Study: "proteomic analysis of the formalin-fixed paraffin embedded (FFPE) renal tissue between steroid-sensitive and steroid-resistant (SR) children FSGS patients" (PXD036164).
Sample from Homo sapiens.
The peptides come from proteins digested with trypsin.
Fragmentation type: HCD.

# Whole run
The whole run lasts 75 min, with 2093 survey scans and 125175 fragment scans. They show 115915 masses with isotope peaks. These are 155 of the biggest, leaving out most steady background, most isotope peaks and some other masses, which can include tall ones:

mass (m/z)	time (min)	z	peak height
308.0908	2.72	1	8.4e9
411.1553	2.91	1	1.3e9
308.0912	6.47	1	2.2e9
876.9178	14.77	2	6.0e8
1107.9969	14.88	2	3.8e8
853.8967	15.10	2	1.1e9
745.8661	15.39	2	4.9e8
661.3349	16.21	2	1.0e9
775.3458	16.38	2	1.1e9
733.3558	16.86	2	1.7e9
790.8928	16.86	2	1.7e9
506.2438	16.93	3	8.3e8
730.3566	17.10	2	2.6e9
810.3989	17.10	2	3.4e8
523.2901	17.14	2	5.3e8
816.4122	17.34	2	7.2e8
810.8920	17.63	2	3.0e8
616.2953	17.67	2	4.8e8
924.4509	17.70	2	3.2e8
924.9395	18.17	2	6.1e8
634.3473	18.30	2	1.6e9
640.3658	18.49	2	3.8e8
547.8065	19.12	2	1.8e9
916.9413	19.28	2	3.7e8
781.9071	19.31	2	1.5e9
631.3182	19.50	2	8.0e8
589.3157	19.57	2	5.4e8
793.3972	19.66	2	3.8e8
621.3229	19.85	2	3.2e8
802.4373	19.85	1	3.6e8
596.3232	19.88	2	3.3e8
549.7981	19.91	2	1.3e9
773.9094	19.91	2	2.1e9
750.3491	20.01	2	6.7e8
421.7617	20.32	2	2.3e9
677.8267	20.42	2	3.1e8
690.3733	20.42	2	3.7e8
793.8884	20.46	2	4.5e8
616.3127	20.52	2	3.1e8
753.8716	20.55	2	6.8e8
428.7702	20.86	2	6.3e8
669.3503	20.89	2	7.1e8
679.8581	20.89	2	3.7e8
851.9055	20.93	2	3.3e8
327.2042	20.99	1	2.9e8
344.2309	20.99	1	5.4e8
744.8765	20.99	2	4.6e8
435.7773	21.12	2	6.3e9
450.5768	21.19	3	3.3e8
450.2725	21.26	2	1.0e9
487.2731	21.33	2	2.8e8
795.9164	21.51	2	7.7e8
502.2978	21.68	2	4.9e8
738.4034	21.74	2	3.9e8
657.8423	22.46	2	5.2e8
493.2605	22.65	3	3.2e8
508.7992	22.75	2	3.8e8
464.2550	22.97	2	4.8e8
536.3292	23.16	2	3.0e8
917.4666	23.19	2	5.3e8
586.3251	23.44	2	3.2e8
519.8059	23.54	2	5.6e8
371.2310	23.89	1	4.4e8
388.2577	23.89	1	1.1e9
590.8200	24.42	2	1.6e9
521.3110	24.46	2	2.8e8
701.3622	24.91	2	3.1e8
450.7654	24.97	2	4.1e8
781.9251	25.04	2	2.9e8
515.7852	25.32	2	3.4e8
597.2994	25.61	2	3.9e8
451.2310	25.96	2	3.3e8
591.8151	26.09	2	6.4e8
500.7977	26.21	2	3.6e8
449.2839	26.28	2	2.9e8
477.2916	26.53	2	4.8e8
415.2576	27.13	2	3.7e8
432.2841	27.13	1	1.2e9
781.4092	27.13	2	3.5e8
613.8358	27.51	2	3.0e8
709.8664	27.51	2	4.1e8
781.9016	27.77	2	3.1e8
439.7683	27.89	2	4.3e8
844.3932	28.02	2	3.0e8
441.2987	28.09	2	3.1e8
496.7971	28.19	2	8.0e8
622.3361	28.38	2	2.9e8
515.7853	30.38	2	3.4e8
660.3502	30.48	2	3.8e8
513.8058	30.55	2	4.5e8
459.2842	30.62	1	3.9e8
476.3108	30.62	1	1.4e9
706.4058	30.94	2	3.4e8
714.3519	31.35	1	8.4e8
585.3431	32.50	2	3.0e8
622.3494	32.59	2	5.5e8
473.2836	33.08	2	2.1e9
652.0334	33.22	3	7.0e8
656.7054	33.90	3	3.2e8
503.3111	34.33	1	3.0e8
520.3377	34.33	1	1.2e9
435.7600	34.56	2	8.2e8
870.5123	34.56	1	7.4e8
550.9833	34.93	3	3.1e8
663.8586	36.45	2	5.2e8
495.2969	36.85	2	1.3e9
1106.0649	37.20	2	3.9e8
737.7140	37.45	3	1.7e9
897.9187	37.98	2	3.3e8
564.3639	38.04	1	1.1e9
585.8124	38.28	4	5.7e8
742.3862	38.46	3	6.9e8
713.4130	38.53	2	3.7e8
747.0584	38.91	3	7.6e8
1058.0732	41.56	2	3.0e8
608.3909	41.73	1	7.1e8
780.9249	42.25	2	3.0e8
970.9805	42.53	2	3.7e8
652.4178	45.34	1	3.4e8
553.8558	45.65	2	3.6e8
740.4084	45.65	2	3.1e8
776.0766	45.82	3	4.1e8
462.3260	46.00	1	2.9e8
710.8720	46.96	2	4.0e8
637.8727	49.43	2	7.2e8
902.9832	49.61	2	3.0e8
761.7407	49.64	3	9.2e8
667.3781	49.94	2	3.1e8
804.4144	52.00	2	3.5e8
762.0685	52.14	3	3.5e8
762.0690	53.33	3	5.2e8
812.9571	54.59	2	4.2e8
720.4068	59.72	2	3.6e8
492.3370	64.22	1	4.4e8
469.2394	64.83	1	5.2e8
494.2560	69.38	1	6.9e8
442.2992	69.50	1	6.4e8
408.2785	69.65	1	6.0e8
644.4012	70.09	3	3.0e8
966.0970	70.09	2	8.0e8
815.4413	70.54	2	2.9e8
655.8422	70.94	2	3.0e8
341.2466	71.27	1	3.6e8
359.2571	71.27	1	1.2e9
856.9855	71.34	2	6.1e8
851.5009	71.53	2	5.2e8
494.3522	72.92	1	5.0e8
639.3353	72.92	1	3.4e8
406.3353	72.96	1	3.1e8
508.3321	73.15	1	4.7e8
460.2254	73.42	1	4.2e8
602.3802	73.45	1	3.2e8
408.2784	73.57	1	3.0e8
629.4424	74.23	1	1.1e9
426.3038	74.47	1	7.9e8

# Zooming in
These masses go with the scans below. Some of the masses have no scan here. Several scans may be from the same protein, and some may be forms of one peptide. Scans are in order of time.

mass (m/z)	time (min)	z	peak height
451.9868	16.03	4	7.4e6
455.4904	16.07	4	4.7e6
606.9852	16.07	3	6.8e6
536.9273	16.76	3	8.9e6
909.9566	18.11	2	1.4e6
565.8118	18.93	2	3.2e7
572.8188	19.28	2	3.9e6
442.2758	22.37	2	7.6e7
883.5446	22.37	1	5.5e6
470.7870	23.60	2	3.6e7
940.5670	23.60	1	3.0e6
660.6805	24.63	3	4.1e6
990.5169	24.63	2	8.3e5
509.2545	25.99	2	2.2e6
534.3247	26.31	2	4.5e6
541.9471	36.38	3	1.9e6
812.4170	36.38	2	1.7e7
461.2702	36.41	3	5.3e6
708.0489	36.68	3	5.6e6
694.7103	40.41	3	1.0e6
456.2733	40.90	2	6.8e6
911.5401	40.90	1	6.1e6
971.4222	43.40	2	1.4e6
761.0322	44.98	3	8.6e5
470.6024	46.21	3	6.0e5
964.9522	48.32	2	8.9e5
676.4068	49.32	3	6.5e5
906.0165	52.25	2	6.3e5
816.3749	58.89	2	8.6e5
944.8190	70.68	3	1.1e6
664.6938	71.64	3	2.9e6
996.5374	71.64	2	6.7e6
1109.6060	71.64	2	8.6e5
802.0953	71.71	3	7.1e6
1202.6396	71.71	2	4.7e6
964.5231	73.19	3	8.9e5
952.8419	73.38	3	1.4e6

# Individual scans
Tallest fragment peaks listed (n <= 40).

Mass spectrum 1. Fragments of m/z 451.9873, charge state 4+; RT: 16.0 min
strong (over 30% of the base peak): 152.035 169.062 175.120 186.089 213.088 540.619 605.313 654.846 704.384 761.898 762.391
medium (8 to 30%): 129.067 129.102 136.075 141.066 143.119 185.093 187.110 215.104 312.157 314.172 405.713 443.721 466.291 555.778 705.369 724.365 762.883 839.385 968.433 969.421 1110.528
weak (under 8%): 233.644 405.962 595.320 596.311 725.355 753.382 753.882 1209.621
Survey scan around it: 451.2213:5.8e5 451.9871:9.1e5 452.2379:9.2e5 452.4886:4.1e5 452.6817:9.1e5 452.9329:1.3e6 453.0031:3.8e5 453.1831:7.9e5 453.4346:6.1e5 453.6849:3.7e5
Best hit: GQPDVVVK[Methyl]EDEEYKR (0.85)
Protein: Acetyl-CoA acetyltransferase, mitochondrial (ACAT1, P24752)
Peak labels: Y immonium at 136.075, b2-NH3+ at 169.062, y1+ at 175.120, internal PD-CO at 185.093, b2+ at 186.089, internal DV-CO at 187.110, internal PD at 213.088, internal DV at 215.104, y3++ at 233.644, internal PDV at 312.157, internal DVV at 314.172, y13++++ at 405.713, y13++++ iso1 at 405.962, y13+++ at 540.619, y8++ at 555.778, y4+ at 595.320, b6+ at 596.311, y9++ at 605.313, y10++ at 654.846, y11++ at 704.384, y5+ at 724.365, y12-NH3++ at 753.382, y12-NH3++ iso1 at 753.882, y12++ at 761.898, y6+ at 839.385, y7+ at 968.433, y9+ at 1209.621

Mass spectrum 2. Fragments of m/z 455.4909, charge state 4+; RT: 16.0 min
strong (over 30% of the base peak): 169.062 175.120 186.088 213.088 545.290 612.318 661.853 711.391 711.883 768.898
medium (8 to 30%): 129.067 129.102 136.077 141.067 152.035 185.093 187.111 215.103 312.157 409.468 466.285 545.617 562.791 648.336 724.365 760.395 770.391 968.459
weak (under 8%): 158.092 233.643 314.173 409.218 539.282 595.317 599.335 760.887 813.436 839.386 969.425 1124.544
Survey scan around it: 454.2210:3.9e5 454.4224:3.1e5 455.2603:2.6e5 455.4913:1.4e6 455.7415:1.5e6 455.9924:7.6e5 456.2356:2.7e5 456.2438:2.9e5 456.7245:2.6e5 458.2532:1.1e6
Relative to scan 1, the neutral mass is about 14.01 Da heavier. Recurring here: that scan's b2+, y1+, y3++, y4+, y5+ and y6+. Shifted by that mass, divided by the ion's charge: that scan's y8++ to 562.791, y9++ to 612.318, y10++ to 661.853, y11++ to 711.391, y12++ to 768.898.
Best hit: GQPDVVVK[Dimethyl]EDEEYKR (0.85)
Protein: Acetyl-CoA acetyltransferase, mitochondrial (ACAT1, P24752)
Peak labels: Y immonium at 136.077, a2+ at 158.092, b2-NH3+ at 169.062, y1+ at 175.120, internal PD-CO at 185.093, b2+ at 186.088, internal PD at 213.088, internal DV at 215.103, y3++ at 233.643, internal PDV at 312.157, internal DVV at 314.173, y13++++ at 409.218, y13++++ iso1 at 409.468, y3+ at 466.285, b10-H2O++ at 539.282, y13+++ at 545.290, y8++ at 562.791, y4+ at 595.317, y9++ at 612.318, y10++ at 661.853, y11++ at 711.391, y5+ at 724.365, y12-NH3++ at 760.395, y12++ at 768.898, y6+ at 839.386, y8+ at 1124.544

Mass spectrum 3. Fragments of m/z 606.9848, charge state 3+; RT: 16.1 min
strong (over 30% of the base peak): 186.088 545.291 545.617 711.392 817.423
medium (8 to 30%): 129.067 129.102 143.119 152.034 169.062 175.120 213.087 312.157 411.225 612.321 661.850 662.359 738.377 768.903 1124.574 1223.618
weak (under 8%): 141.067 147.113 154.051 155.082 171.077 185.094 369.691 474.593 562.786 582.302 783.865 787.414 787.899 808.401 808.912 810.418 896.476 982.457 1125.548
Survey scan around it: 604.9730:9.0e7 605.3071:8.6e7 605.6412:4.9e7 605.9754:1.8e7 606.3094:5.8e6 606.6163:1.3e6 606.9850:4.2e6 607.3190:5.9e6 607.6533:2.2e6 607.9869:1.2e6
Best hit: GQPDVVVK[Methyl]EDEEYK[Methyl]R (0.50); else GQPDVVVK[Methyl]EDE[Methyl]EYKR (0.20); else GQPDVVVK[Methyl]EDEE[Methyl]YKR (0.20)
Protein: Acetyl-CoA acetyltransferase, mitochondrial (ACAT1, P24752)
Peak labels (first sequence): b2-NH3+ at 169.062, y1+ at 175.120, internal PD-CO at 185.094, b2+ at 186.088, internal PD at 213.087, internal PDV at 312.157, y5++ at 369.691, internal PDVV at 411.225, y13+++ at 545.291, y8++ at 562.786, y9++ at 612.321, y10++ at 661.850, y11++ at 711.392, y5+ at 738.377, y12++ at 768.903, y13-NH3++ at 808.912, y13++ at 817.423, y7+ at 982.457, y8+ at 1124.574, y9+ at 1223.618

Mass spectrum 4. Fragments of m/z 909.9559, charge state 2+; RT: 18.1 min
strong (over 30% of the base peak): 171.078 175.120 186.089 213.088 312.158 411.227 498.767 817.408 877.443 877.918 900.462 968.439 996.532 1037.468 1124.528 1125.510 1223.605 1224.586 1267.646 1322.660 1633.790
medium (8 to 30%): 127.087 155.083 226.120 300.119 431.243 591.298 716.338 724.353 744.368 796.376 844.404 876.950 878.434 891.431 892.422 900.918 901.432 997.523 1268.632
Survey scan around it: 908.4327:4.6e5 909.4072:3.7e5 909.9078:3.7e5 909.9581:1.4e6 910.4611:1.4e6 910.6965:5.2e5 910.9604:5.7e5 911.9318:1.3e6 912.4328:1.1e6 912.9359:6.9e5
The same neutral mass as scan 2, in a different charge state, but 2 min later. A modification may sit on another residue here, which would move the fragments between the two sites. The peaks in common include that scan's b2+, y1+, y5+ and y8+.
Best hit: GQPDVVVK[Formyl]EDEEYKR (0.80); else GQPDVVVKEDEEYK[Formyl]R (0.05)
Protein: Acetyl-CoA acetyltransferase, mitochondrial (ACAT1, P24752)
Peak labels (first sequence): y1+ at 175.120, b2+ at 186.089, internal PDV at 312.158, internal PDVV at 411.227, y5+ at 724.353, y13++ at 817.408, precursor-NH3++ at 901.432, y7+ at 968.439, y8+ at 1124.528, y9+ at 1223.605, b11+ at 1224.586, y10+ at 1322.660, y13+ at 1633.790

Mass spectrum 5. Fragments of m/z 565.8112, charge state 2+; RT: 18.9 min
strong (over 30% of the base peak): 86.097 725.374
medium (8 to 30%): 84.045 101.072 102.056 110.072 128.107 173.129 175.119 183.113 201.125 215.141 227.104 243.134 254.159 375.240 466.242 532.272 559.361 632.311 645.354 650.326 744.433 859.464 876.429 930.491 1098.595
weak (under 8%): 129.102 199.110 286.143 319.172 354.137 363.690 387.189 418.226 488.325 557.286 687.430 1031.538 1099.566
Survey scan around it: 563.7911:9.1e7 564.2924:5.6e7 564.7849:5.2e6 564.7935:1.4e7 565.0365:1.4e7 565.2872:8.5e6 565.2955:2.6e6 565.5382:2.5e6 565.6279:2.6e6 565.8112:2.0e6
Best hit: VTADVINAAEK (0.99)
Protein: D-3-phosphoglycerate dehydrogenase (PHGDH, O43175)
Peak labels: E-H2O immonium at 84.045, L/I immonium at 86.097, E immonium at 102.056, y1-H2O+ at 129.102, a2+ at 173.129, b2-H2O+ at 183.113, b2+ at 201.125, internal ADV at 286.143, b4+ at 387.189, y4+ at 418.226, y5+ at 532.272, precursor-NH3++ at 557.286, y6+ at 645.354, y7+ at 744.433, y8+ at 859.464, y9+ at 930.491, y10+ at 1031.538

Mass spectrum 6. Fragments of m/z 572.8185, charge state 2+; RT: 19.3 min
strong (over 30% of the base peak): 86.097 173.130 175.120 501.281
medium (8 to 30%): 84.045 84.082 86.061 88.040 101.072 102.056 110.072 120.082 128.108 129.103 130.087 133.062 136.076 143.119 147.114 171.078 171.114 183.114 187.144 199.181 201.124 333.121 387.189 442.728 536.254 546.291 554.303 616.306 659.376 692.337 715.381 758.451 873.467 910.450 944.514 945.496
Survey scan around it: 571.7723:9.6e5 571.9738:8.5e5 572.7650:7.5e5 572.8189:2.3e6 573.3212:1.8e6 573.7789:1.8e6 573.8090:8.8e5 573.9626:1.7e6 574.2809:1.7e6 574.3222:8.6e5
Compared with scan 5, this peptide measures about 14.01 Da heavier. Shared peaks include scan 5's b2+ and b4+. Moved by the same mass: that scan's y5+ to 546.291, y6+ to 659.376, y7+ to 758.451, y8+ to 873.467, y9+ to 944.514.
Best hit: VTADVINAAE[Methyl]K (0.85)
Protein: D-3-phosphoglycerate dehydrogenase (PHGDH, O43175)
Peak labels: K-NH3 immonium at 84.082, L/I immonium at 86.097, D immonium at 88.040, y1-H2O+ at 129.103, y1-NH3+ at 130.087, y1+ at 147.114, a2+ at 173.130, b2-H2O+ at 183.114, b2+ at 201.124, b4+ at 387.189, y5+ at 546.291, y6+ at 659.376, y7+ at 758.451, y8+ at 873.467, y9+ at 944.514

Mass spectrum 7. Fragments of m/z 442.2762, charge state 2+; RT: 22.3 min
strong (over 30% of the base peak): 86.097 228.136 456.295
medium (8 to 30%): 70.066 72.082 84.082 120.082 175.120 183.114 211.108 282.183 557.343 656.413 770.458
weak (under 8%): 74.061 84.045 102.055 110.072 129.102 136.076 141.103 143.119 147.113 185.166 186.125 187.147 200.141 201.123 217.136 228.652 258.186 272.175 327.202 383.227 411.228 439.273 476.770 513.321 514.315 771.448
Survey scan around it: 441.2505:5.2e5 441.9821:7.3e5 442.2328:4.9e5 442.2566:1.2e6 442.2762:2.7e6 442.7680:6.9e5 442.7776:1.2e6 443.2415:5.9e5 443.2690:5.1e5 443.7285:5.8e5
Best hit: LNVTPLAR (0.99)
Protein: Acetyl-CoA acetyltransferase, mitochondrial (ACAT1, P24752)
Peak labels: P immonium at 70.066, V immonium at 72.082, T immonium at 74.061, L/I immonium at 86.097, y1+ at 175.120, internal VT-H2O at 183.114, a2+ at 200.141, internal VT at 201.123, b2-NH3+ at 211.108, b2+ at 228.136, y4++ at 228.652, internal PLA at 282.183, b3+ at 327.202, b4-NH3+ at 411.228, y4-NH3+ at 439.273, y4+ at 456.295, y5+ at 557.343, y6+ at 656.413, y7+ at 770.458

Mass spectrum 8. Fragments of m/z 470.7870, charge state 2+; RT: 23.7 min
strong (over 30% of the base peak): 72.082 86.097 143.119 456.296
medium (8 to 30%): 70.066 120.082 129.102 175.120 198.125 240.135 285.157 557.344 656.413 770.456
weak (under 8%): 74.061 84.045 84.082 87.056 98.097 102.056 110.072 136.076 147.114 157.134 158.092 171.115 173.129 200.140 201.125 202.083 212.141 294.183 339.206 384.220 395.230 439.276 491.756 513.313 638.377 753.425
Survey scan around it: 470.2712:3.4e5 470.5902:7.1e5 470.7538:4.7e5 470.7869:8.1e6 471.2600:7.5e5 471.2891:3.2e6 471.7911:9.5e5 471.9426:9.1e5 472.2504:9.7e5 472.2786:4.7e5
Against scan 7, the neutral mass is about 57.02 Da heavier. The peaks in common include that scan's y1+, y4+, y5+, y6+ and y7+. Shifted by that mass: that scan's b2+ to 285.157.
Best hit: [Carbamidomethyl]-LNVTPLAR (0.90)
Protein: Acetyl-CoA acetyltransferase, mitochondrial (ACAT1, P24752)
Peak labels: P immonium at 70.066, V immonium at 72.082, T immonium at 74.061, L/I immonium at 86.097, N immonium at 87.056, a1+ at 143.119, y1-NH3+ at 158.092, b1+ at 171.115, internal VT-CO at 173.129, y1+ at 175.120, internal VT at 201.125, b2+ at 285.157, y4+ at 456.296, y5+ at 557.344, y6+ at 656.413, y7-NH3+ at 753.425, y7+ at 770.456

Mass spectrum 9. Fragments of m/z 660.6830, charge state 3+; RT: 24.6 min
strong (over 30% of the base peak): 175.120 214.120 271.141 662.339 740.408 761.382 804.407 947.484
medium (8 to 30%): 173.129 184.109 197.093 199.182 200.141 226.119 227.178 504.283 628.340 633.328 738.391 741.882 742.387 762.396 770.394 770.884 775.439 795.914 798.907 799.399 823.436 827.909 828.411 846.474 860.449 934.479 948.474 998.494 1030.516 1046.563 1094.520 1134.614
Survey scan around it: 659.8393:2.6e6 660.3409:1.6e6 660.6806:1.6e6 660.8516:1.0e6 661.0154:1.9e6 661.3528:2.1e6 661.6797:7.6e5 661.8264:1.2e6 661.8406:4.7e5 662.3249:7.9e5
Best hit: VNINGGAVSLGH[Carbamidomethyl]PIGM[Oxidation]SGAR (0.20); else [Carbamidomethyl]-VNINGGAVSLGHPIGM[Oxidation]SGAR (0.10)
Protein: Acetyl-CoA acetyltransferase, mitochondrial (ACAT1, P24752), if the peptide is right
Peak labels (first sequence): y1+ at 175.120, b2-NH3+ at 197.093, b2+ at 214.120, b13-H2O++ at 628.340, y16-CH4SO++ at 738.391, y8-CH4SO+ at 740.408, y15++ at 741.882, y15++ iso1 at 742.387, y16-H2O++ at 761.382, y16++ at 770.394, b16++ at 795.914, y8+ at 804.407, y9+ at 998.494

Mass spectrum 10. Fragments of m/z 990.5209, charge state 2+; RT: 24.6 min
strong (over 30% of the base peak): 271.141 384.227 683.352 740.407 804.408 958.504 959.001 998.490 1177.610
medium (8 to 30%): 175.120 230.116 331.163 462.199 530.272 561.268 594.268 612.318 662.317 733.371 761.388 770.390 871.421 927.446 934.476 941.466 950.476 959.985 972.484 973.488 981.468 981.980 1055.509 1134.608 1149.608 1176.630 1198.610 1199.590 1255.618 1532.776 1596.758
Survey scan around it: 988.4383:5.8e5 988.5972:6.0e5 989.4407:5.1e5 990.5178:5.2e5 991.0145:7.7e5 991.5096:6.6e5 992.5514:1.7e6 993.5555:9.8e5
Best hit: [Carbamidomethyl]-VNINGGAVSLGHPIGM[Oxidation]SGAR (0.70)
Protein: Acetyl-CoA acetyltransferase, mitochondrial (ACAT1, P24752), if the peptide is right
Peak labels: y1+ at 175.120, b2+ at 271.141, b3+ at 384.227, y6-CH4SO+ at 530.272, y6+ at 594.268, b6+ at 612.318, b7+ at 683.352, y16-NH3++ at 733.371, y8-CH4SO+ at 740.407, y8+ at 804.408, y9+ at 941.466, y10-NH3+ at 981.468, y10+ at 998.490, y12-CH4SO+ at 1134.608, b12+ at 1176.630, y12+ at 1198.610

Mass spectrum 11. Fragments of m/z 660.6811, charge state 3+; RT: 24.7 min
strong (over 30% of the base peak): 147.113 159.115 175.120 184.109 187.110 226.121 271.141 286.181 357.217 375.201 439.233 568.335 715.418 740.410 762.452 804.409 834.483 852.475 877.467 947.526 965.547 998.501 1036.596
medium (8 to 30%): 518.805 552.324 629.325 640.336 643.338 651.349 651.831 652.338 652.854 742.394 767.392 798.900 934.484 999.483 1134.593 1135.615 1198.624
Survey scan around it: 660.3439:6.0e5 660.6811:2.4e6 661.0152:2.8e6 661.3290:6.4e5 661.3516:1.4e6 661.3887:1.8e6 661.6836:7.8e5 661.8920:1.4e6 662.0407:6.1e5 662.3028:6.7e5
Best hit: [Carbamidomethyl]-VNINGGAVSLGHPIGM[Oxidation]SGAR (0.35)
Protein: Acetyl-CoA acetyltransferase, mitochondrial (ACAT1, P24752), if the peptide is right
Peak labels: y1+ at 175.120, b2+ at 271.141, internal VSLG at 357.217, y13-H2O++ at 640.336, y8-CH4SO+ at 740.410, y17++ at 798.900, y8+ at 804.409, y9-CH4SO+ at 877.467, y10-CH4SO+ at 934.484, y10+ at 998.501

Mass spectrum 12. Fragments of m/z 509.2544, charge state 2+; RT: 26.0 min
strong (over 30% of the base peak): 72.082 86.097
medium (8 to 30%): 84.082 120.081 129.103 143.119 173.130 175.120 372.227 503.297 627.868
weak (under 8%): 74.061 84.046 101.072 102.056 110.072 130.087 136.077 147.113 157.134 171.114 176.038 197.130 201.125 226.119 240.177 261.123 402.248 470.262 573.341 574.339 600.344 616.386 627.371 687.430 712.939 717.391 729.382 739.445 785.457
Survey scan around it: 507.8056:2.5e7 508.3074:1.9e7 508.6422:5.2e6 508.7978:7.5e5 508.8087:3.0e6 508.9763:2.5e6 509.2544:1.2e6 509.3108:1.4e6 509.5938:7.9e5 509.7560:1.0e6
Best hit: [Formyl]-M[Oxidation]LEIDPQK (0.75)
Protein: Acetyl-CoA acetyltransferase, mitochondrial (ACAT1, P24752), if the peptide is right
Peak labels: E-H2O immonium at 84.046, K-NH3 immonium at 84.082, L/I immonium at 86.097, Q immonium at 101.072, E immonium at 102.056, y1-H2O+ at 129.103, y1-NH3+ at 130.087, y1+ at 147.113, b1+ at 176.038, a2+ at 261.123, y3+ at 372.227, y5+ at 600.344, y6+ at 729.382

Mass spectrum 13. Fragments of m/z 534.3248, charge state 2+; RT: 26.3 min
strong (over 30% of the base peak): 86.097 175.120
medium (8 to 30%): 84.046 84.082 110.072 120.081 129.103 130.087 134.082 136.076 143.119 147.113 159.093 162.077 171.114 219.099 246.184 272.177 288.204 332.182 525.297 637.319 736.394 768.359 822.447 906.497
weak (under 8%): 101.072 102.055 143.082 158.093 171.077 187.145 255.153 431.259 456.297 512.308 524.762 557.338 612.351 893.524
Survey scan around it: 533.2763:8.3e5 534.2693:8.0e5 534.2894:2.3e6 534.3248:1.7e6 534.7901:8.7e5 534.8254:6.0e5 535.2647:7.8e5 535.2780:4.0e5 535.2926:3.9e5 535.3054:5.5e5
Best hit: none found

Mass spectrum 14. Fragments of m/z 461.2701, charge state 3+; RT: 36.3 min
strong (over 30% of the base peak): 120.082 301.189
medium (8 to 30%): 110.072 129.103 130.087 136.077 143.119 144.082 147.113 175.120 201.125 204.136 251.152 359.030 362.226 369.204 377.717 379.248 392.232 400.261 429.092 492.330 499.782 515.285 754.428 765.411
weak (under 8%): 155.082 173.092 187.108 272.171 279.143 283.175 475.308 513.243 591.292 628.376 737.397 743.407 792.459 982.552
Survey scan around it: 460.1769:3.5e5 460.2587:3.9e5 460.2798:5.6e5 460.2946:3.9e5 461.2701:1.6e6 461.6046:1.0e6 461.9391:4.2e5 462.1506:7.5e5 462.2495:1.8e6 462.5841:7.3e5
Best hit: KIHLFDIDVPGK (0.99)
Protein: Omega-amidase NIT2 (NIT2, Q9NQR4)
Peak labels: H immonium at 110.072, F immonium at 120.082, y1-H2O+ at 129.103, y1-NH3+ at 130.087, y1+ at 147.113, internal PG at 155.082, y2-NH3+ at 187.108, y2+ at 204.136, internal IH at 251.152, y3+ at 301.189, b3-NH3+ at 362.226, b6-NH3++ at 369.204, b6++ at 377.717, b3+ at 379.248, y4+ at 400.261, b4-NH3+ at 475.308, b4+ at 492.330, y5+ at 515.285, y6+ at 628.376, b6-NH3+ at 737.397, y7+ at 743.407, b6+ at 754.428, b8+ at 982.552

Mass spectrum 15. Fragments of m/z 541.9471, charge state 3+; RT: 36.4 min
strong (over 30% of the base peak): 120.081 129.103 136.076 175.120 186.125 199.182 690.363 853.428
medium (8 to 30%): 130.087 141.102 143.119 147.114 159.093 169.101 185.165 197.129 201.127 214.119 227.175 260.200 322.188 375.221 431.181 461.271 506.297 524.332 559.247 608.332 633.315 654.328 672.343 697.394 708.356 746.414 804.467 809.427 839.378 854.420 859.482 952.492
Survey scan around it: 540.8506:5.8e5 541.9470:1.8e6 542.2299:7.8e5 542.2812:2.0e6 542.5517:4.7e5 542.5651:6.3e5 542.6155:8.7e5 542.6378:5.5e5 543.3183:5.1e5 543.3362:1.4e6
Best hit: AGTEEAIVYSDIDLK (0.90)
Protein: Omega-amidase NIT2 (NIT2, Q9NQR4)
Peak labels: y1-H2O+ at 129.103, y1-NH3+ at 130.087, Y immonium at 136.076, y1+ at 147.114, y2+ at 260.200, y3+ at 375.221, y6-H2O+ at 672.343, y6+ at 690.363, y7+ at 853.428, y8+ at 952.492

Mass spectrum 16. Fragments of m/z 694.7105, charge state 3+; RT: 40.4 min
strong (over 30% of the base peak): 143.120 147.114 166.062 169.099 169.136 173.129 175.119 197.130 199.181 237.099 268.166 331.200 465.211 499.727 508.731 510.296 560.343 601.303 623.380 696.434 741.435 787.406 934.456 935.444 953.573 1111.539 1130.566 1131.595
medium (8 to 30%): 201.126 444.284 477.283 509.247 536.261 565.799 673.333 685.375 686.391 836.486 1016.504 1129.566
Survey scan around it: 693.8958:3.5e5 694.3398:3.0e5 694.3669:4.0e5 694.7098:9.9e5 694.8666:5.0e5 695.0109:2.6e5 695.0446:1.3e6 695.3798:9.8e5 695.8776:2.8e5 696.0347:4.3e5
Best hit: [Formyl]-HALDAHQQSIPAVLEIPSK (0.35)
Protein: V-type proton ATPase subunit F (ATP6V1F, Q16864), if the peptide is right
Peak labels: y1+ at 147.114, b1+ at 166.062, b2+ at 237.099, internal PAV at 268.166, y3+ at 331.200, y4+ at 444.284, b4+ at 465.211, b9-H2O++ at 499.727, b9++ at 508.731, internal PAVLE at 510.296, internal PAVLEI at 623.380, y9+ at 953.573, b10-H2O+ at 1111.539

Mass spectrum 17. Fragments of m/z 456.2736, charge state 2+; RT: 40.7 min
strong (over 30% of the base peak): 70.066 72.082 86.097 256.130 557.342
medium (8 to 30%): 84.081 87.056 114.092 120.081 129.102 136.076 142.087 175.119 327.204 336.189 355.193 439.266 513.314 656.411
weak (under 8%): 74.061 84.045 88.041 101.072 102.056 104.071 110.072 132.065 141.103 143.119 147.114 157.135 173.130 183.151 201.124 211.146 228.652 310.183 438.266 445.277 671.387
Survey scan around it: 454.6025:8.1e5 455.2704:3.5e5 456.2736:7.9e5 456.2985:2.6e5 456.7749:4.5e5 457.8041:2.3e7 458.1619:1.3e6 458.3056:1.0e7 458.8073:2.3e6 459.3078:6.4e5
Compared with scan 7, this peptide measures about 27.99 Da heavier. Recurring here: scan 7's y1+, y4++, y5+ and y6+. Shifted by that mass: scan 7's b2+ to 256.130.
Best hit: [Formyl]-LNVTPLAR (0.90)
Protein: Acetyl-CoA acetyltransferase, mitochondrial (ACAT1, P24752)
Peak labels: P immonium at 70.066, V immonium at 72.082, T immonium at 74.061, L/I immonium at 86.097, N immonium at 87.056, a1+ at 114.092, b1+ at 142.087, internal VT-CO at 173.130, y1+ at 175.119, internal PL-CO at 183.151, internal VT at 201.124, internal PL at 211.146, y4++ at 228.652, b2+ at 256.130, a3+ at 327.204, y4-NH3+ at 439.266, y5+ at 557.342, y6+ at 656.411

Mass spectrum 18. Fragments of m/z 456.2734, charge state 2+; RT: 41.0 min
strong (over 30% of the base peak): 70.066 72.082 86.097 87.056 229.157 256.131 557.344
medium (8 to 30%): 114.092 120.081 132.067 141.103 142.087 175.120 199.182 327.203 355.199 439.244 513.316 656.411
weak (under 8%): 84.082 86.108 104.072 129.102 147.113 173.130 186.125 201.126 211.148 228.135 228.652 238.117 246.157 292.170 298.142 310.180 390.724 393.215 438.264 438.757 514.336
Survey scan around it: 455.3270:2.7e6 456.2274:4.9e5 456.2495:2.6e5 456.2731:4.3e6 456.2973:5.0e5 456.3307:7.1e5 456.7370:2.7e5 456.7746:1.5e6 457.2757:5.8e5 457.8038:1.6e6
The same precursor as scan 17 and at about the same time. Shared peaks include that scan's b1+, b2+, y1+, y4++, y5+ and y6+.
Best hit: [Formyl]-LNVTPLAR (0.90)
Protein: Acetyl-CoA acetyltransferase, mitochondrial (ACAT1, P24752)
Peak labels: P immonium at 70.066, V immonium at 72.082, L/I immonium at 86.097, N immonium at 87.056, a1+ at 114.092, b1+ at 142.087, internal VT-CO at 173.130, y1+ at 175.120, internal VT at 201.126, a2+ at 228.135, y4++ at 228.652, b2-H2O+ at 238.117, y2+ at 246.157, b2+ at 256.131, a3+ at 327.203, b3+ at 355.199, y5+ at 557.344, y6+ at 656.411

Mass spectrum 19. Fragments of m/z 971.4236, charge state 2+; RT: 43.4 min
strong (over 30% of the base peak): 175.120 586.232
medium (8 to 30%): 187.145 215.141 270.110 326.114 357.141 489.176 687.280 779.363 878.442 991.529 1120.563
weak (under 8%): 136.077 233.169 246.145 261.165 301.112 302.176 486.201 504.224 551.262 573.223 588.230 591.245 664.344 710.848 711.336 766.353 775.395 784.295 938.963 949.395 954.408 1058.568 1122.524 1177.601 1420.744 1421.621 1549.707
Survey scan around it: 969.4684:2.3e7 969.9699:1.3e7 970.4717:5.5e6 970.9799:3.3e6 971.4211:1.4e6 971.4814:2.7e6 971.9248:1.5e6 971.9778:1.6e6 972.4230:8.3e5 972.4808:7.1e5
Best hit: TLSPGDSFSTFDTPYC[Trioxidation]R (0.40)
Protein: Omega-amidase NIT2 (NIT2, Q9NQR4), if the peptide is right
Peak labels: Y immonium at 136.077, y1+ at 175.120, a2+ at 187.145, b2+ at 215.141, internal PGD at 270.110, b3+ at 302.176, y2+ at 326.114, internal SPGD at 357.141, y3+ at 489.176, y4+ at 586.232, internal PGDSFS at 591.245, y5+ at 687.280, y6-H2O+ at 784.295, b11-H2O+ at 1122.524

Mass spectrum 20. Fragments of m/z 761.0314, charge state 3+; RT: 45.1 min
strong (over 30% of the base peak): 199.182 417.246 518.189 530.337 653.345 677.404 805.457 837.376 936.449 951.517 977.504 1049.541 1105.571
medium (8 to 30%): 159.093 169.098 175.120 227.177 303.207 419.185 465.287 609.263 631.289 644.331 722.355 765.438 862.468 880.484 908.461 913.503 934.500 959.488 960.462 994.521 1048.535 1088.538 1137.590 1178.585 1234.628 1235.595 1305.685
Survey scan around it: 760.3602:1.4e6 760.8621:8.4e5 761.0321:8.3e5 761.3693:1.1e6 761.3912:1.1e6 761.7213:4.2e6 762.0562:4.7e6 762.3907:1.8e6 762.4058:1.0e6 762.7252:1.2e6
Best hit: [Gln->pyro-Glu]-QGEYGLASIC[Carbamidomethyl]NGGGGASAM[Oxidation]LIQK (0.60)
Protein: Acetyl-CoA acetyltransferase, mitochondrial (ACAT1, P24752), if the peptide is right
Peak labels: b5+ at 518.189, y9+ at 934.500, y11+ at 1048.535, y12-NH3+ at 1088.538, y12+ at 1105.571

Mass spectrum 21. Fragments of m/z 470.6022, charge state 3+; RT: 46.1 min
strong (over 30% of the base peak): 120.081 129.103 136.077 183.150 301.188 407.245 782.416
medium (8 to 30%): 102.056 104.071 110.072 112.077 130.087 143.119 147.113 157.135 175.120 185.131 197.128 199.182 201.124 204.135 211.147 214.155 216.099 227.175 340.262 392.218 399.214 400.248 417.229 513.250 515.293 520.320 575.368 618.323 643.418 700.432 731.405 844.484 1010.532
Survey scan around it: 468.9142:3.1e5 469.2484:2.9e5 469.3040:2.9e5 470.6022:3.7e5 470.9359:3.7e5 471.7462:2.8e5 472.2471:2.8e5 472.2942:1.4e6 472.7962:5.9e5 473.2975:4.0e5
Against scan 14, this peptide measures about 28.00 Da heavier. Recurring here: scan 14's y1+, y2+ and y3+. Shifted by that mass: that scan's b3+ to 407.245, b4+ to 520.320, b6+ to 782.416, b8+ to 1010.532.
Best hit: K[Formyl]IHLFDIDVPGK (0.75); else [Formyl]-KIHLFDIDVPGK (0.10)
Protein: Omega-amidase NIT2 (NIT2, Q9NQR4)
Peak labels (first sequence): H immonium at 110.072, F immonium at 120.081, a1+ at 129.103, y1-NH3+ at 130.087, y1+ at 147.113, internal VP at 197.128, y2+ at 204.135, y3+ at 301.188, y4+ at 400.248, b3+ at 407.245, internal HLFD at 513.250, b4+ at 520.320, b6+ at 782.416, b8+ at 1010.532

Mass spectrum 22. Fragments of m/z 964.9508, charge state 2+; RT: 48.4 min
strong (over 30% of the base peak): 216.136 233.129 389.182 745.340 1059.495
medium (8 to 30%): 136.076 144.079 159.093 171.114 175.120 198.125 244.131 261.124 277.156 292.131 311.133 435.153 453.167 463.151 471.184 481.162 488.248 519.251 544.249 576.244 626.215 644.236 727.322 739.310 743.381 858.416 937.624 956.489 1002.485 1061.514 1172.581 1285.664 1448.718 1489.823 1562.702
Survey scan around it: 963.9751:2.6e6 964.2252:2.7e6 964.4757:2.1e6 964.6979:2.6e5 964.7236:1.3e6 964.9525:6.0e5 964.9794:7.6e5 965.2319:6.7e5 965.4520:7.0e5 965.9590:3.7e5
Best hit: EC[Trioxidation]SIYLIGGSIPEEDAGK (0.35)
Protein: Omega-amidase NIT2 (NIT2, Q9NQR4), if the peptide is right
Peak labels: Y immonium at 136.076, internal IG at 171.114, internal IY at 277.156, a4+ at 453.167, b4-H2O+ at 463.151, b4+ at 481.162, y5+ at 519.251, b5-H2O+ at 626.215, b5+ at 644.236, y7-H2O+ at 727.322, b6-H2O+ at 739.310, y7+ at 745.340, y8+ at 858.416, y10+ at 1002.485, y11+ at 1059.495, y12+ at 1172.581, y13+ at 1285.664, y14+ at 1448.718

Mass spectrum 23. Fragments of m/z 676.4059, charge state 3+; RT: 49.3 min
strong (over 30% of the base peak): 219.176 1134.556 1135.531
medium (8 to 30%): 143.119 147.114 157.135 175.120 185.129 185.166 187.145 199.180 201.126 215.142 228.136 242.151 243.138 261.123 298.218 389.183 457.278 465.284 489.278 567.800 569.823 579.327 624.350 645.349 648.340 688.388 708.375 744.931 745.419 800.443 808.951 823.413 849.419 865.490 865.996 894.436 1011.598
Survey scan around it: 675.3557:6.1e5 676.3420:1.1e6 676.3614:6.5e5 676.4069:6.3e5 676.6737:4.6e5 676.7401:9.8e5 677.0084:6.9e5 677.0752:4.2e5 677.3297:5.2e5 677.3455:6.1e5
Best hit: LALIQLQISSIK[Dimethyl]SDNVTR (0.80)
Protein: Omega-amidase NIT2 (NIT2, Q9NQR4), if the peptide is right
Peak labels: a2+ at 157.135, y1+ at 175.120, b2+ at 185.129, b3+ at 298.218, y4+ at 489.278, y10++ at 567.800, y11++ at 624.350, y12++ at 688.388, y13++ at 744.931, y14-NH3++ at 800.443, y14++ at 808.951, y15++ at 865.490, y15++ iso1 at 865.996

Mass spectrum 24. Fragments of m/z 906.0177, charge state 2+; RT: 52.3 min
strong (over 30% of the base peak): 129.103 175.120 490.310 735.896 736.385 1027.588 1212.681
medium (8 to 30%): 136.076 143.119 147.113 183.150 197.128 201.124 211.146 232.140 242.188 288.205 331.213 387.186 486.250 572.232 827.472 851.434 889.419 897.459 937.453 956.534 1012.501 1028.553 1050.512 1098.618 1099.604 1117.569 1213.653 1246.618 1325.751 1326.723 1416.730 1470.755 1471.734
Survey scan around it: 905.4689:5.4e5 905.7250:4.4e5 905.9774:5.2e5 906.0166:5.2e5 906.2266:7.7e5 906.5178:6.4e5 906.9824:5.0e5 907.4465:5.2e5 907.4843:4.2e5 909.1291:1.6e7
Compared with scan 5, this peptide measures about 680.41 Da heavier. The peaks in common include that scan's b2+ and b4+. Shifted by that mass: scan 5's y4+ to 1098.618 (y10+ here), y5+ to 1212.681 (y11+ here), y6+ to 1325.751 (y12+ here).
Best hit: VTADVINAAEK[Formyl]LQVVGR (0.70)
Protein: D-3-phosphoglycerate dehydrogenase (PHGDH, O43175), if the peptide is right
Peak labels: y1+ at 175.120, b2+ at 201.124, y2+ at 232.140, y3+ at 331.213, b4+ at 387.186, b5+ at 486.250, y8+ at 956.534, y9+ at 1027.588, y10+ at 1098.618, y11+ at 1212.681, y12+ at 1325.751

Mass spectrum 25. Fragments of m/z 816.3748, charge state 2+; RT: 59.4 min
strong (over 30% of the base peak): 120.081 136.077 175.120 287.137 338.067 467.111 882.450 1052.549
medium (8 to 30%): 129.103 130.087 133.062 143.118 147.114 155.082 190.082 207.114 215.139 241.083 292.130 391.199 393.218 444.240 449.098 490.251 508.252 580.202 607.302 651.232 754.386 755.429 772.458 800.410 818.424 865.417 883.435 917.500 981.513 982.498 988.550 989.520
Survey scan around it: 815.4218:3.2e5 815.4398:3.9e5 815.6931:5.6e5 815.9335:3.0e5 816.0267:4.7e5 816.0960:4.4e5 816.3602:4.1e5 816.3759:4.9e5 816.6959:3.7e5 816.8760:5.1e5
Best hit: C[Trioxidation]GEEIAVQFVDM[Oxidation]VK (0.85)
Protein: D-3-phosphoglycerate dehydrogenase (PHGDH, O43175)
Peak labels: F immonium at 120.081, y1-H2O+ at 129.103, y1-NH3+ at 130.087, y1+ at 147.114, b3+ at 338.067, y3+ at 393.218, b4-H2O+ at 449.098, b4+ at 467.111, y4+ at 508.252, b6+ at 651.232, y6+ at 754.386, y7-NH3+ at 865.417, y7+ at 882.450, y8+ at 981.513, y9-CH4SO+ at 988.550, y9+ at 1052.549

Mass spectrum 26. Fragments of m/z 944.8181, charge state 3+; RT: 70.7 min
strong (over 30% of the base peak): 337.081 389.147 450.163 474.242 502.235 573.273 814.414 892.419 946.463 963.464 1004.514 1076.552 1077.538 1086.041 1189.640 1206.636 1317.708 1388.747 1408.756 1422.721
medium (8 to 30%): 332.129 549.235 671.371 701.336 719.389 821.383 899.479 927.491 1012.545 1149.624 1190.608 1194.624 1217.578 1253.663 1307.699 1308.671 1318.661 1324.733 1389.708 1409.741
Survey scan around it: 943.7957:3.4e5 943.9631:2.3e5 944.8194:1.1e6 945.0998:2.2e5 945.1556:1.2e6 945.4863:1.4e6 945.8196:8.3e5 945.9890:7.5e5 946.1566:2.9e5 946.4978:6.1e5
Best hit: GC[Trioxidation]QLLVYPGAFNLTTGPAHWELLQR (0.40)
Protein: Omega-amidase NIT2 (NIT2, Q9NQR4), if the peptide is right
Peak labels: b3+ at 337.081, b4+ at 450.163, y16++ at 927.491, y18++ at 1004.514, y19-NH3++ at 1077.538, y19++ at 1086.041, y9+ at 1149.624, y10+ at 1206.636, y11+ at 1307.699, y12+ at 1408.756

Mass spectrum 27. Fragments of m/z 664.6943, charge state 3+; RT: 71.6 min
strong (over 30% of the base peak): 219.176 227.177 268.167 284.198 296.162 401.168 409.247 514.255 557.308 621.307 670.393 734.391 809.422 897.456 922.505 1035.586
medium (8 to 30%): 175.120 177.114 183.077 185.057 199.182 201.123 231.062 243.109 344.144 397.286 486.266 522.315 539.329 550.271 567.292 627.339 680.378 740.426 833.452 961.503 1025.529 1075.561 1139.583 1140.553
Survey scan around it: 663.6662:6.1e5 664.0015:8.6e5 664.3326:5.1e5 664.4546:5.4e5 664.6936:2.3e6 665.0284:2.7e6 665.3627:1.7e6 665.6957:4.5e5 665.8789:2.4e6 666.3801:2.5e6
Best hit: DDIGIILINQYIAEM[Oxidation]VR (0.99)
Protein: V-type proton ATPase subunit F (ATP6V1F, Q16864)
Peak labels: y1+ at 175.120, b2+ at 231.062, internal IGI at 284.198, b3+ at 344.144, internal IGII at 397.286, b4+ at 401.168, y4-CH4SO+ at 486.266, b5+ at 514.255, y4+ at 550.271, y5-CH4SO+ at 557.308, y5+ at 621.307, b6+ at 627.339, y6-CH4SO+ at 670.393, y6+ at 734.391, b7+ at 740.426, y7-CH4SO+ at 833.452, y7+ at 897.456, y9-CH4SO+ at 1075.561

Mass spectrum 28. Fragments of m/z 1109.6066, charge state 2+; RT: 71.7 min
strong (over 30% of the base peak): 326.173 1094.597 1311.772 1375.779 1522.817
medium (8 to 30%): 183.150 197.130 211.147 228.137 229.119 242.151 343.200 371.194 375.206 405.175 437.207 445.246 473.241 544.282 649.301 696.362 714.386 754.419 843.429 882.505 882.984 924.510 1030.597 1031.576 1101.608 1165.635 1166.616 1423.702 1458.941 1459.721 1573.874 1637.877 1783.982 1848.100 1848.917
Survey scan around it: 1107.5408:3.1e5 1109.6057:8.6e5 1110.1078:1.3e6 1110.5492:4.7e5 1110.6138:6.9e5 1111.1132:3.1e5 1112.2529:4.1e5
Best hit: AAVEPIDFPIAPVYAASM[Oxidation]VLK (0.80); else AAVEPIDFPIAP[Oxidation]VYAASMVLK (0.10)
Protein: Acetyl-CoA acetyltransferase, mitochondrial (ACAT1, P24752)
Peak labels (first sequence): b3+ at 242.151, internal VEP at 326.173, a4+ at 343.200, b4+ at 371.194, internal PIDF at 473.241, b7+ at 696.362, b8+ at 843.429, y17++ at 924.510, y10-CH4SO+ at 1030.597, y10+ at 1094.597, y11+ at 1165.635, y13-CH4SO+ at 1311.772, y13+ at 1375.779, y15-CH4SO+ at 1573.874, y15+ at 1637.877

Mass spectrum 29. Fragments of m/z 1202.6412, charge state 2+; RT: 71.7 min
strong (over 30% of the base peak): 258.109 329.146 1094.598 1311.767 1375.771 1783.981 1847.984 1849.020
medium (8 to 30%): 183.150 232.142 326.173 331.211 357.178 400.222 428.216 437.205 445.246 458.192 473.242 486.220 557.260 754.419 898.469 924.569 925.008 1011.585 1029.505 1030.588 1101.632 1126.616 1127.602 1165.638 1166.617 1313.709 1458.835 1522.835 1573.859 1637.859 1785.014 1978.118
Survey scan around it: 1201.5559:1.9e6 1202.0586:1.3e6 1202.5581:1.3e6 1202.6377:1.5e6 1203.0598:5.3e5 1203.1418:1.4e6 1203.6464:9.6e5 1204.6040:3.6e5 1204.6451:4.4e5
Best hit: ADAAVEPIDFPIAPVYAASM[Oxidation]VLK (0.90)
Protein: Acetyl-CoA acetyltransferase, mitochondrial (ACAT1, P24752)
Peak labels: b3+ at 258.109, internal VEP at 326.173, b4+ at 329.146, internal DAAV at 357.178, a5+ at 400.222, b5+ at 428.216, internal PIDF at 473.242, b6+ at 557.260, y8+ at 898.469, b10+ at 1029.505, y10+ at 1094.598, y11-CH4SO+ at 1101.632, y11+ at 1165.638, y13-CH4SO+ at 1311.767, y13+ at 1375.771, y14-CH4SO+ at 1458.835, y14+ at 1522.835, y15-CH4SO+ at 1573.859, y15+ at 1637.859, y17+ at 1847.984

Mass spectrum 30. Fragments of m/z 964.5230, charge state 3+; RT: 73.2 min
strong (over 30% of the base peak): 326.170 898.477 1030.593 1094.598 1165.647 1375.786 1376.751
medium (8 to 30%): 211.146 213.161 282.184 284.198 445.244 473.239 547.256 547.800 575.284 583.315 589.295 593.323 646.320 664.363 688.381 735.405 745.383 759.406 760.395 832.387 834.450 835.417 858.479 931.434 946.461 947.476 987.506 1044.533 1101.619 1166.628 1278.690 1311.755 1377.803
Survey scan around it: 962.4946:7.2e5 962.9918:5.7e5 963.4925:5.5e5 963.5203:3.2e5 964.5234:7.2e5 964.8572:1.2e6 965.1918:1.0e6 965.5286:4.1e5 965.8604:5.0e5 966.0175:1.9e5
Relative to scan 29, this peptide measures about 487.28 Da heavier. Shared peaks include scan 29's y8+, y10+, y11+ and y13+. Shifted by that mass: scan 29's b6+ to 1044.533 (b10+ here).
Best hit: IVAFADAAVE[Carbamidomethyl]PIDFPIAPVYAASM[Oxidation]VLK (0.60); else IVAFADAAVEPID[Carbamidomethyl]FPIAPVYAASM[Oxidation]VLK (0.10)
Protein: Acetyl-CoA acetyltransferase, mitochondrial (ACAT1, P24752), if the peptide is right
Peak labels (first sequence): internal PI at 211.146, b2+ at 213.161, internal PIA at 282.184, b3+ at 284.198, internal PID at 326.170, internal PIDF at 473.239, y10++ at 547.800, y11++ at 583.315, internal PVYAAS at 589.295, y5+ at 593.323, y6+ at 664.363, y13++ at 688.381, y7+ at 735.405, b8+ at 759.406, b9+ at 858.479, y8+ at 898.477, y10-CH4SO+ at 1030.593, b10+ at 1044.533, y10+ at 1094.598, y11+ at 1165.647, y12+ at 1278.690, y13+ at 1375.786

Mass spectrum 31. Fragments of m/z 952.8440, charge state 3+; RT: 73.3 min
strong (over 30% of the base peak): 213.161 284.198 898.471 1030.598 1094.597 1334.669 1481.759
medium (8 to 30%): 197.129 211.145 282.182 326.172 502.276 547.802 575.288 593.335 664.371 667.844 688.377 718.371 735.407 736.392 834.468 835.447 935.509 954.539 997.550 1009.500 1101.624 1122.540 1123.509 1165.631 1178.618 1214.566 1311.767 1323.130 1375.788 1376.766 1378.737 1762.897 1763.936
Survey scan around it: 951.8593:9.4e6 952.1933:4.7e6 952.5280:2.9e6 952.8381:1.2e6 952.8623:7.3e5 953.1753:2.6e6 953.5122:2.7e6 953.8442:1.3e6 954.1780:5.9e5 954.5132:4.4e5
Relative to scan 29, this peptide measures about 452.24 Da heavier. Shared peaks include scan 29's y8+, y10+, y11+ and y13+.
Best hit: IVAFADAAVEPIDFPIAPVYAASM[Oxidation]VLK plus a sodium ion in place of a proton (+21.982 Da), site not determined (0.90)
Protein: Acetyl-CoA acetyltransferase, mitochondrial (ACAT1, P24752)
Peak labels: internal PV at 197.129, internal PI at 211.145, b2+ at 213.161, internal PIA at 282.182, b3+ at 284.198, internal VEP at 326.172, y10++ at 547.802, y5+ at 593.335, y6+ at 664.371, b7+ at 688.377, y7+ at 735.407, y8+ at 898.471, y17++ at 935.509, y9+ at 997.550, y10-CH4SO+ at 1030.598, y10+ at 1094.597, y11+ at 1165.631, y13-CH4SO+ at 1311.767, b13+ at 1334.669, y13+ at 1375.788, b17+ at 1762.897

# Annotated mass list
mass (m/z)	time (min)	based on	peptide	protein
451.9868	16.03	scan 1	GQPDVVVK[Methyl]EDEEYKR	ACAT1
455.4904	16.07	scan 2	GQPDVVVK[Dimethyl]EDEEYKR	ACAT1
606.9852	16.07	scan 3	GQPDVVVK[Methyl]EDEEYK[Methyl]R (site uncertain)	ACAT1
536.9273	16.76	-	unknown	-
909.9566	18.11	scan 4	GQPDVVVK[Formyl]EDEEYKR (site uncertain)	ACAT1
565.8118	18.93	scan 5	VTADVINAAEK	PHGDH
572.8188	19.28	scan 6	VTADVINAAE[Methyl]K	PHGDH
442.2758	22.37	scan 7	LNVTPLAR	ACAT1
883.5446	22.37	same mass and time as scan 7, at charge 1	LNVTPLAR	ACAT1
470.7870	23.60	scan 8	[Carbamidomethyl]-LNVTPLAR	ACAT1
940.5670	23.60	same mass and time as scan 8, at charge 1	[Carbamidomethyl]-LNVTPLAR	ACAT1
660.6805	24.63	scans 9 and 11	[Carbamidomethyl]-VNINGGAVSLGHPIGM[Oxidation]SGAR (only a guess)	ACAT1, if the peptide is right
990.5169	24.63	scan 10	[Carbamidomethyl]-VNINGGAVSLGHPIGM[Oxidation]SGAR (uncertain)	ACAT1, if the peptide is right
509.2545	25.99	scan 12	[Formyl]-M[Oxidation]LEIDPQK (uncertain)	ACAT1, if the peptide is right
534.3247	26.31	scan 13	unknown	-
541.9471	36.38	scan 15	AGTEEAIVYSDIDLK	NIT2
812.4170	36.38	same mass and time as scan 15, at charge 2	AGTEEAIVYSDIDLK	NIT2
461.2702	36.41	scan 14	KIHLFDIDVPGK	NIT2
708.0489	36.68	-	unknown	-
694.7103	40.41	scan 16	[Formyl]-HALDAHQQSIPAVLEIPSK (only a guess)	ATP6V1F, if the peptide is right
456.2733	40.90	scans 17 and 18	[Formyl]-LNVTPLAR	ACAT1
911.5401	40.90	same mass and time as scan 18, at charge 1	[Formyl]-LNVTPLAR	ACAT1
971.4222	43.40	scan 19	TLSPGDSFSTFDTPYC[Trioxidation]R (only a guess)	NIT2, if the peptide is right
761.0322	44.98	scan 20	[Gln->pyro-Glu]-QGEYGLASIC[Carbamidomethyl]NGGGGASAM[Oxidation]LIQK (uncertain)	ACAT1, if the peptide is right
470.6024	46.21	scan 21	K[Formyl]IHLFDIDVPGK (site uncertain)	NIT2
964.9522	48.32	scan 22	EC[Trioxidation]SIYLIGGSIPEEDAGK (only a guess)	NIT2, if the peptide is right
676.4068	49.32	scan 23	LALIQLQISSIK[Dimethyl]SDNVTR (uncertain)	NIT2, if the peptide is right
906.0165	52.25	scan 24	VTADVINAAEK[Formyl]LQVVGR (uncertain)	PHGDH, if the peptide is right
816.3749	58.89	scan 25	C[Trioxidation]GEEIAVQFVDM[Oxidation]VK	PHGDH
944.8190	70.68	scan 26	GC[Trioxidation]QLLVYPGAFNLTTGPAHWELLQR (only a guess)	NIT2, if the peptide is right
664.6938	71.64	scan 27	DDIGIILINQYIAEM[Oxidation]VR	ATP6V1F
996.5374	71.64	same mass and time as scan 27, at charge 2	DDIGIILINQYIAEM[Oxidation]VR	ATP6V1F
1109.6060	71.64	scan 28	AAVEPIDFPIAPVYAASM[Oxidation]VLK (site uncertain)	ACAT1
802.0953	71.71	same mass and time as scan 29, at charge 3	ADAAVEPIDFPIAPVYAASM[Oxidation]VLK	ACAT1
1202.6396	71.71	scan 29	ADAAVEPIDFPIAPVYAASM[Oxidation]VLK	ACAT1
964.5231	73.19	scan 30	IVAFADAAVE[Carbamidomethyl]PIDFPIAPVYAASM[Oxidation]VLK (uncertain)	ACAT1, if the peptide is right
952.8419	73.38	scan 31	IVAFADAAVEPIDFPIAPVYAASM[Oxidation]VLK with a sodium ion in place of a proton (+21.982 Da); the site is not settled	ACAT1

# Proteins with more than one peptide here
- Scans 1, 2, 3, 4, 7, 8, 17, 18, 28, 29 and 31: 5 peptides of Acetyl-CoA acetyltransferase, mitochondrial (ACAT1, P24752). These scans cover residues 244-258 and 304-338 of its 427 residues. Scans 9, 10, 11, 12, 20 and 30 may belong here too.
- Scans 5, 6 and 25: 2 peptides of D-3-phosphoglycerate dehydrogenase (PHGDH, O43175). These scans cover residues 59-69 and 295-308 of its 533 residues. Scan 24 may belong here too.
- Scans 14, 15 and 21: 2 peptides of Omega-amidase NIT2 (NIT2, Q9NQR4). These scans cover residues 112-123 and 235-249 of its 276 residues. Scans 19, 22, 23 and 26 may belong here too.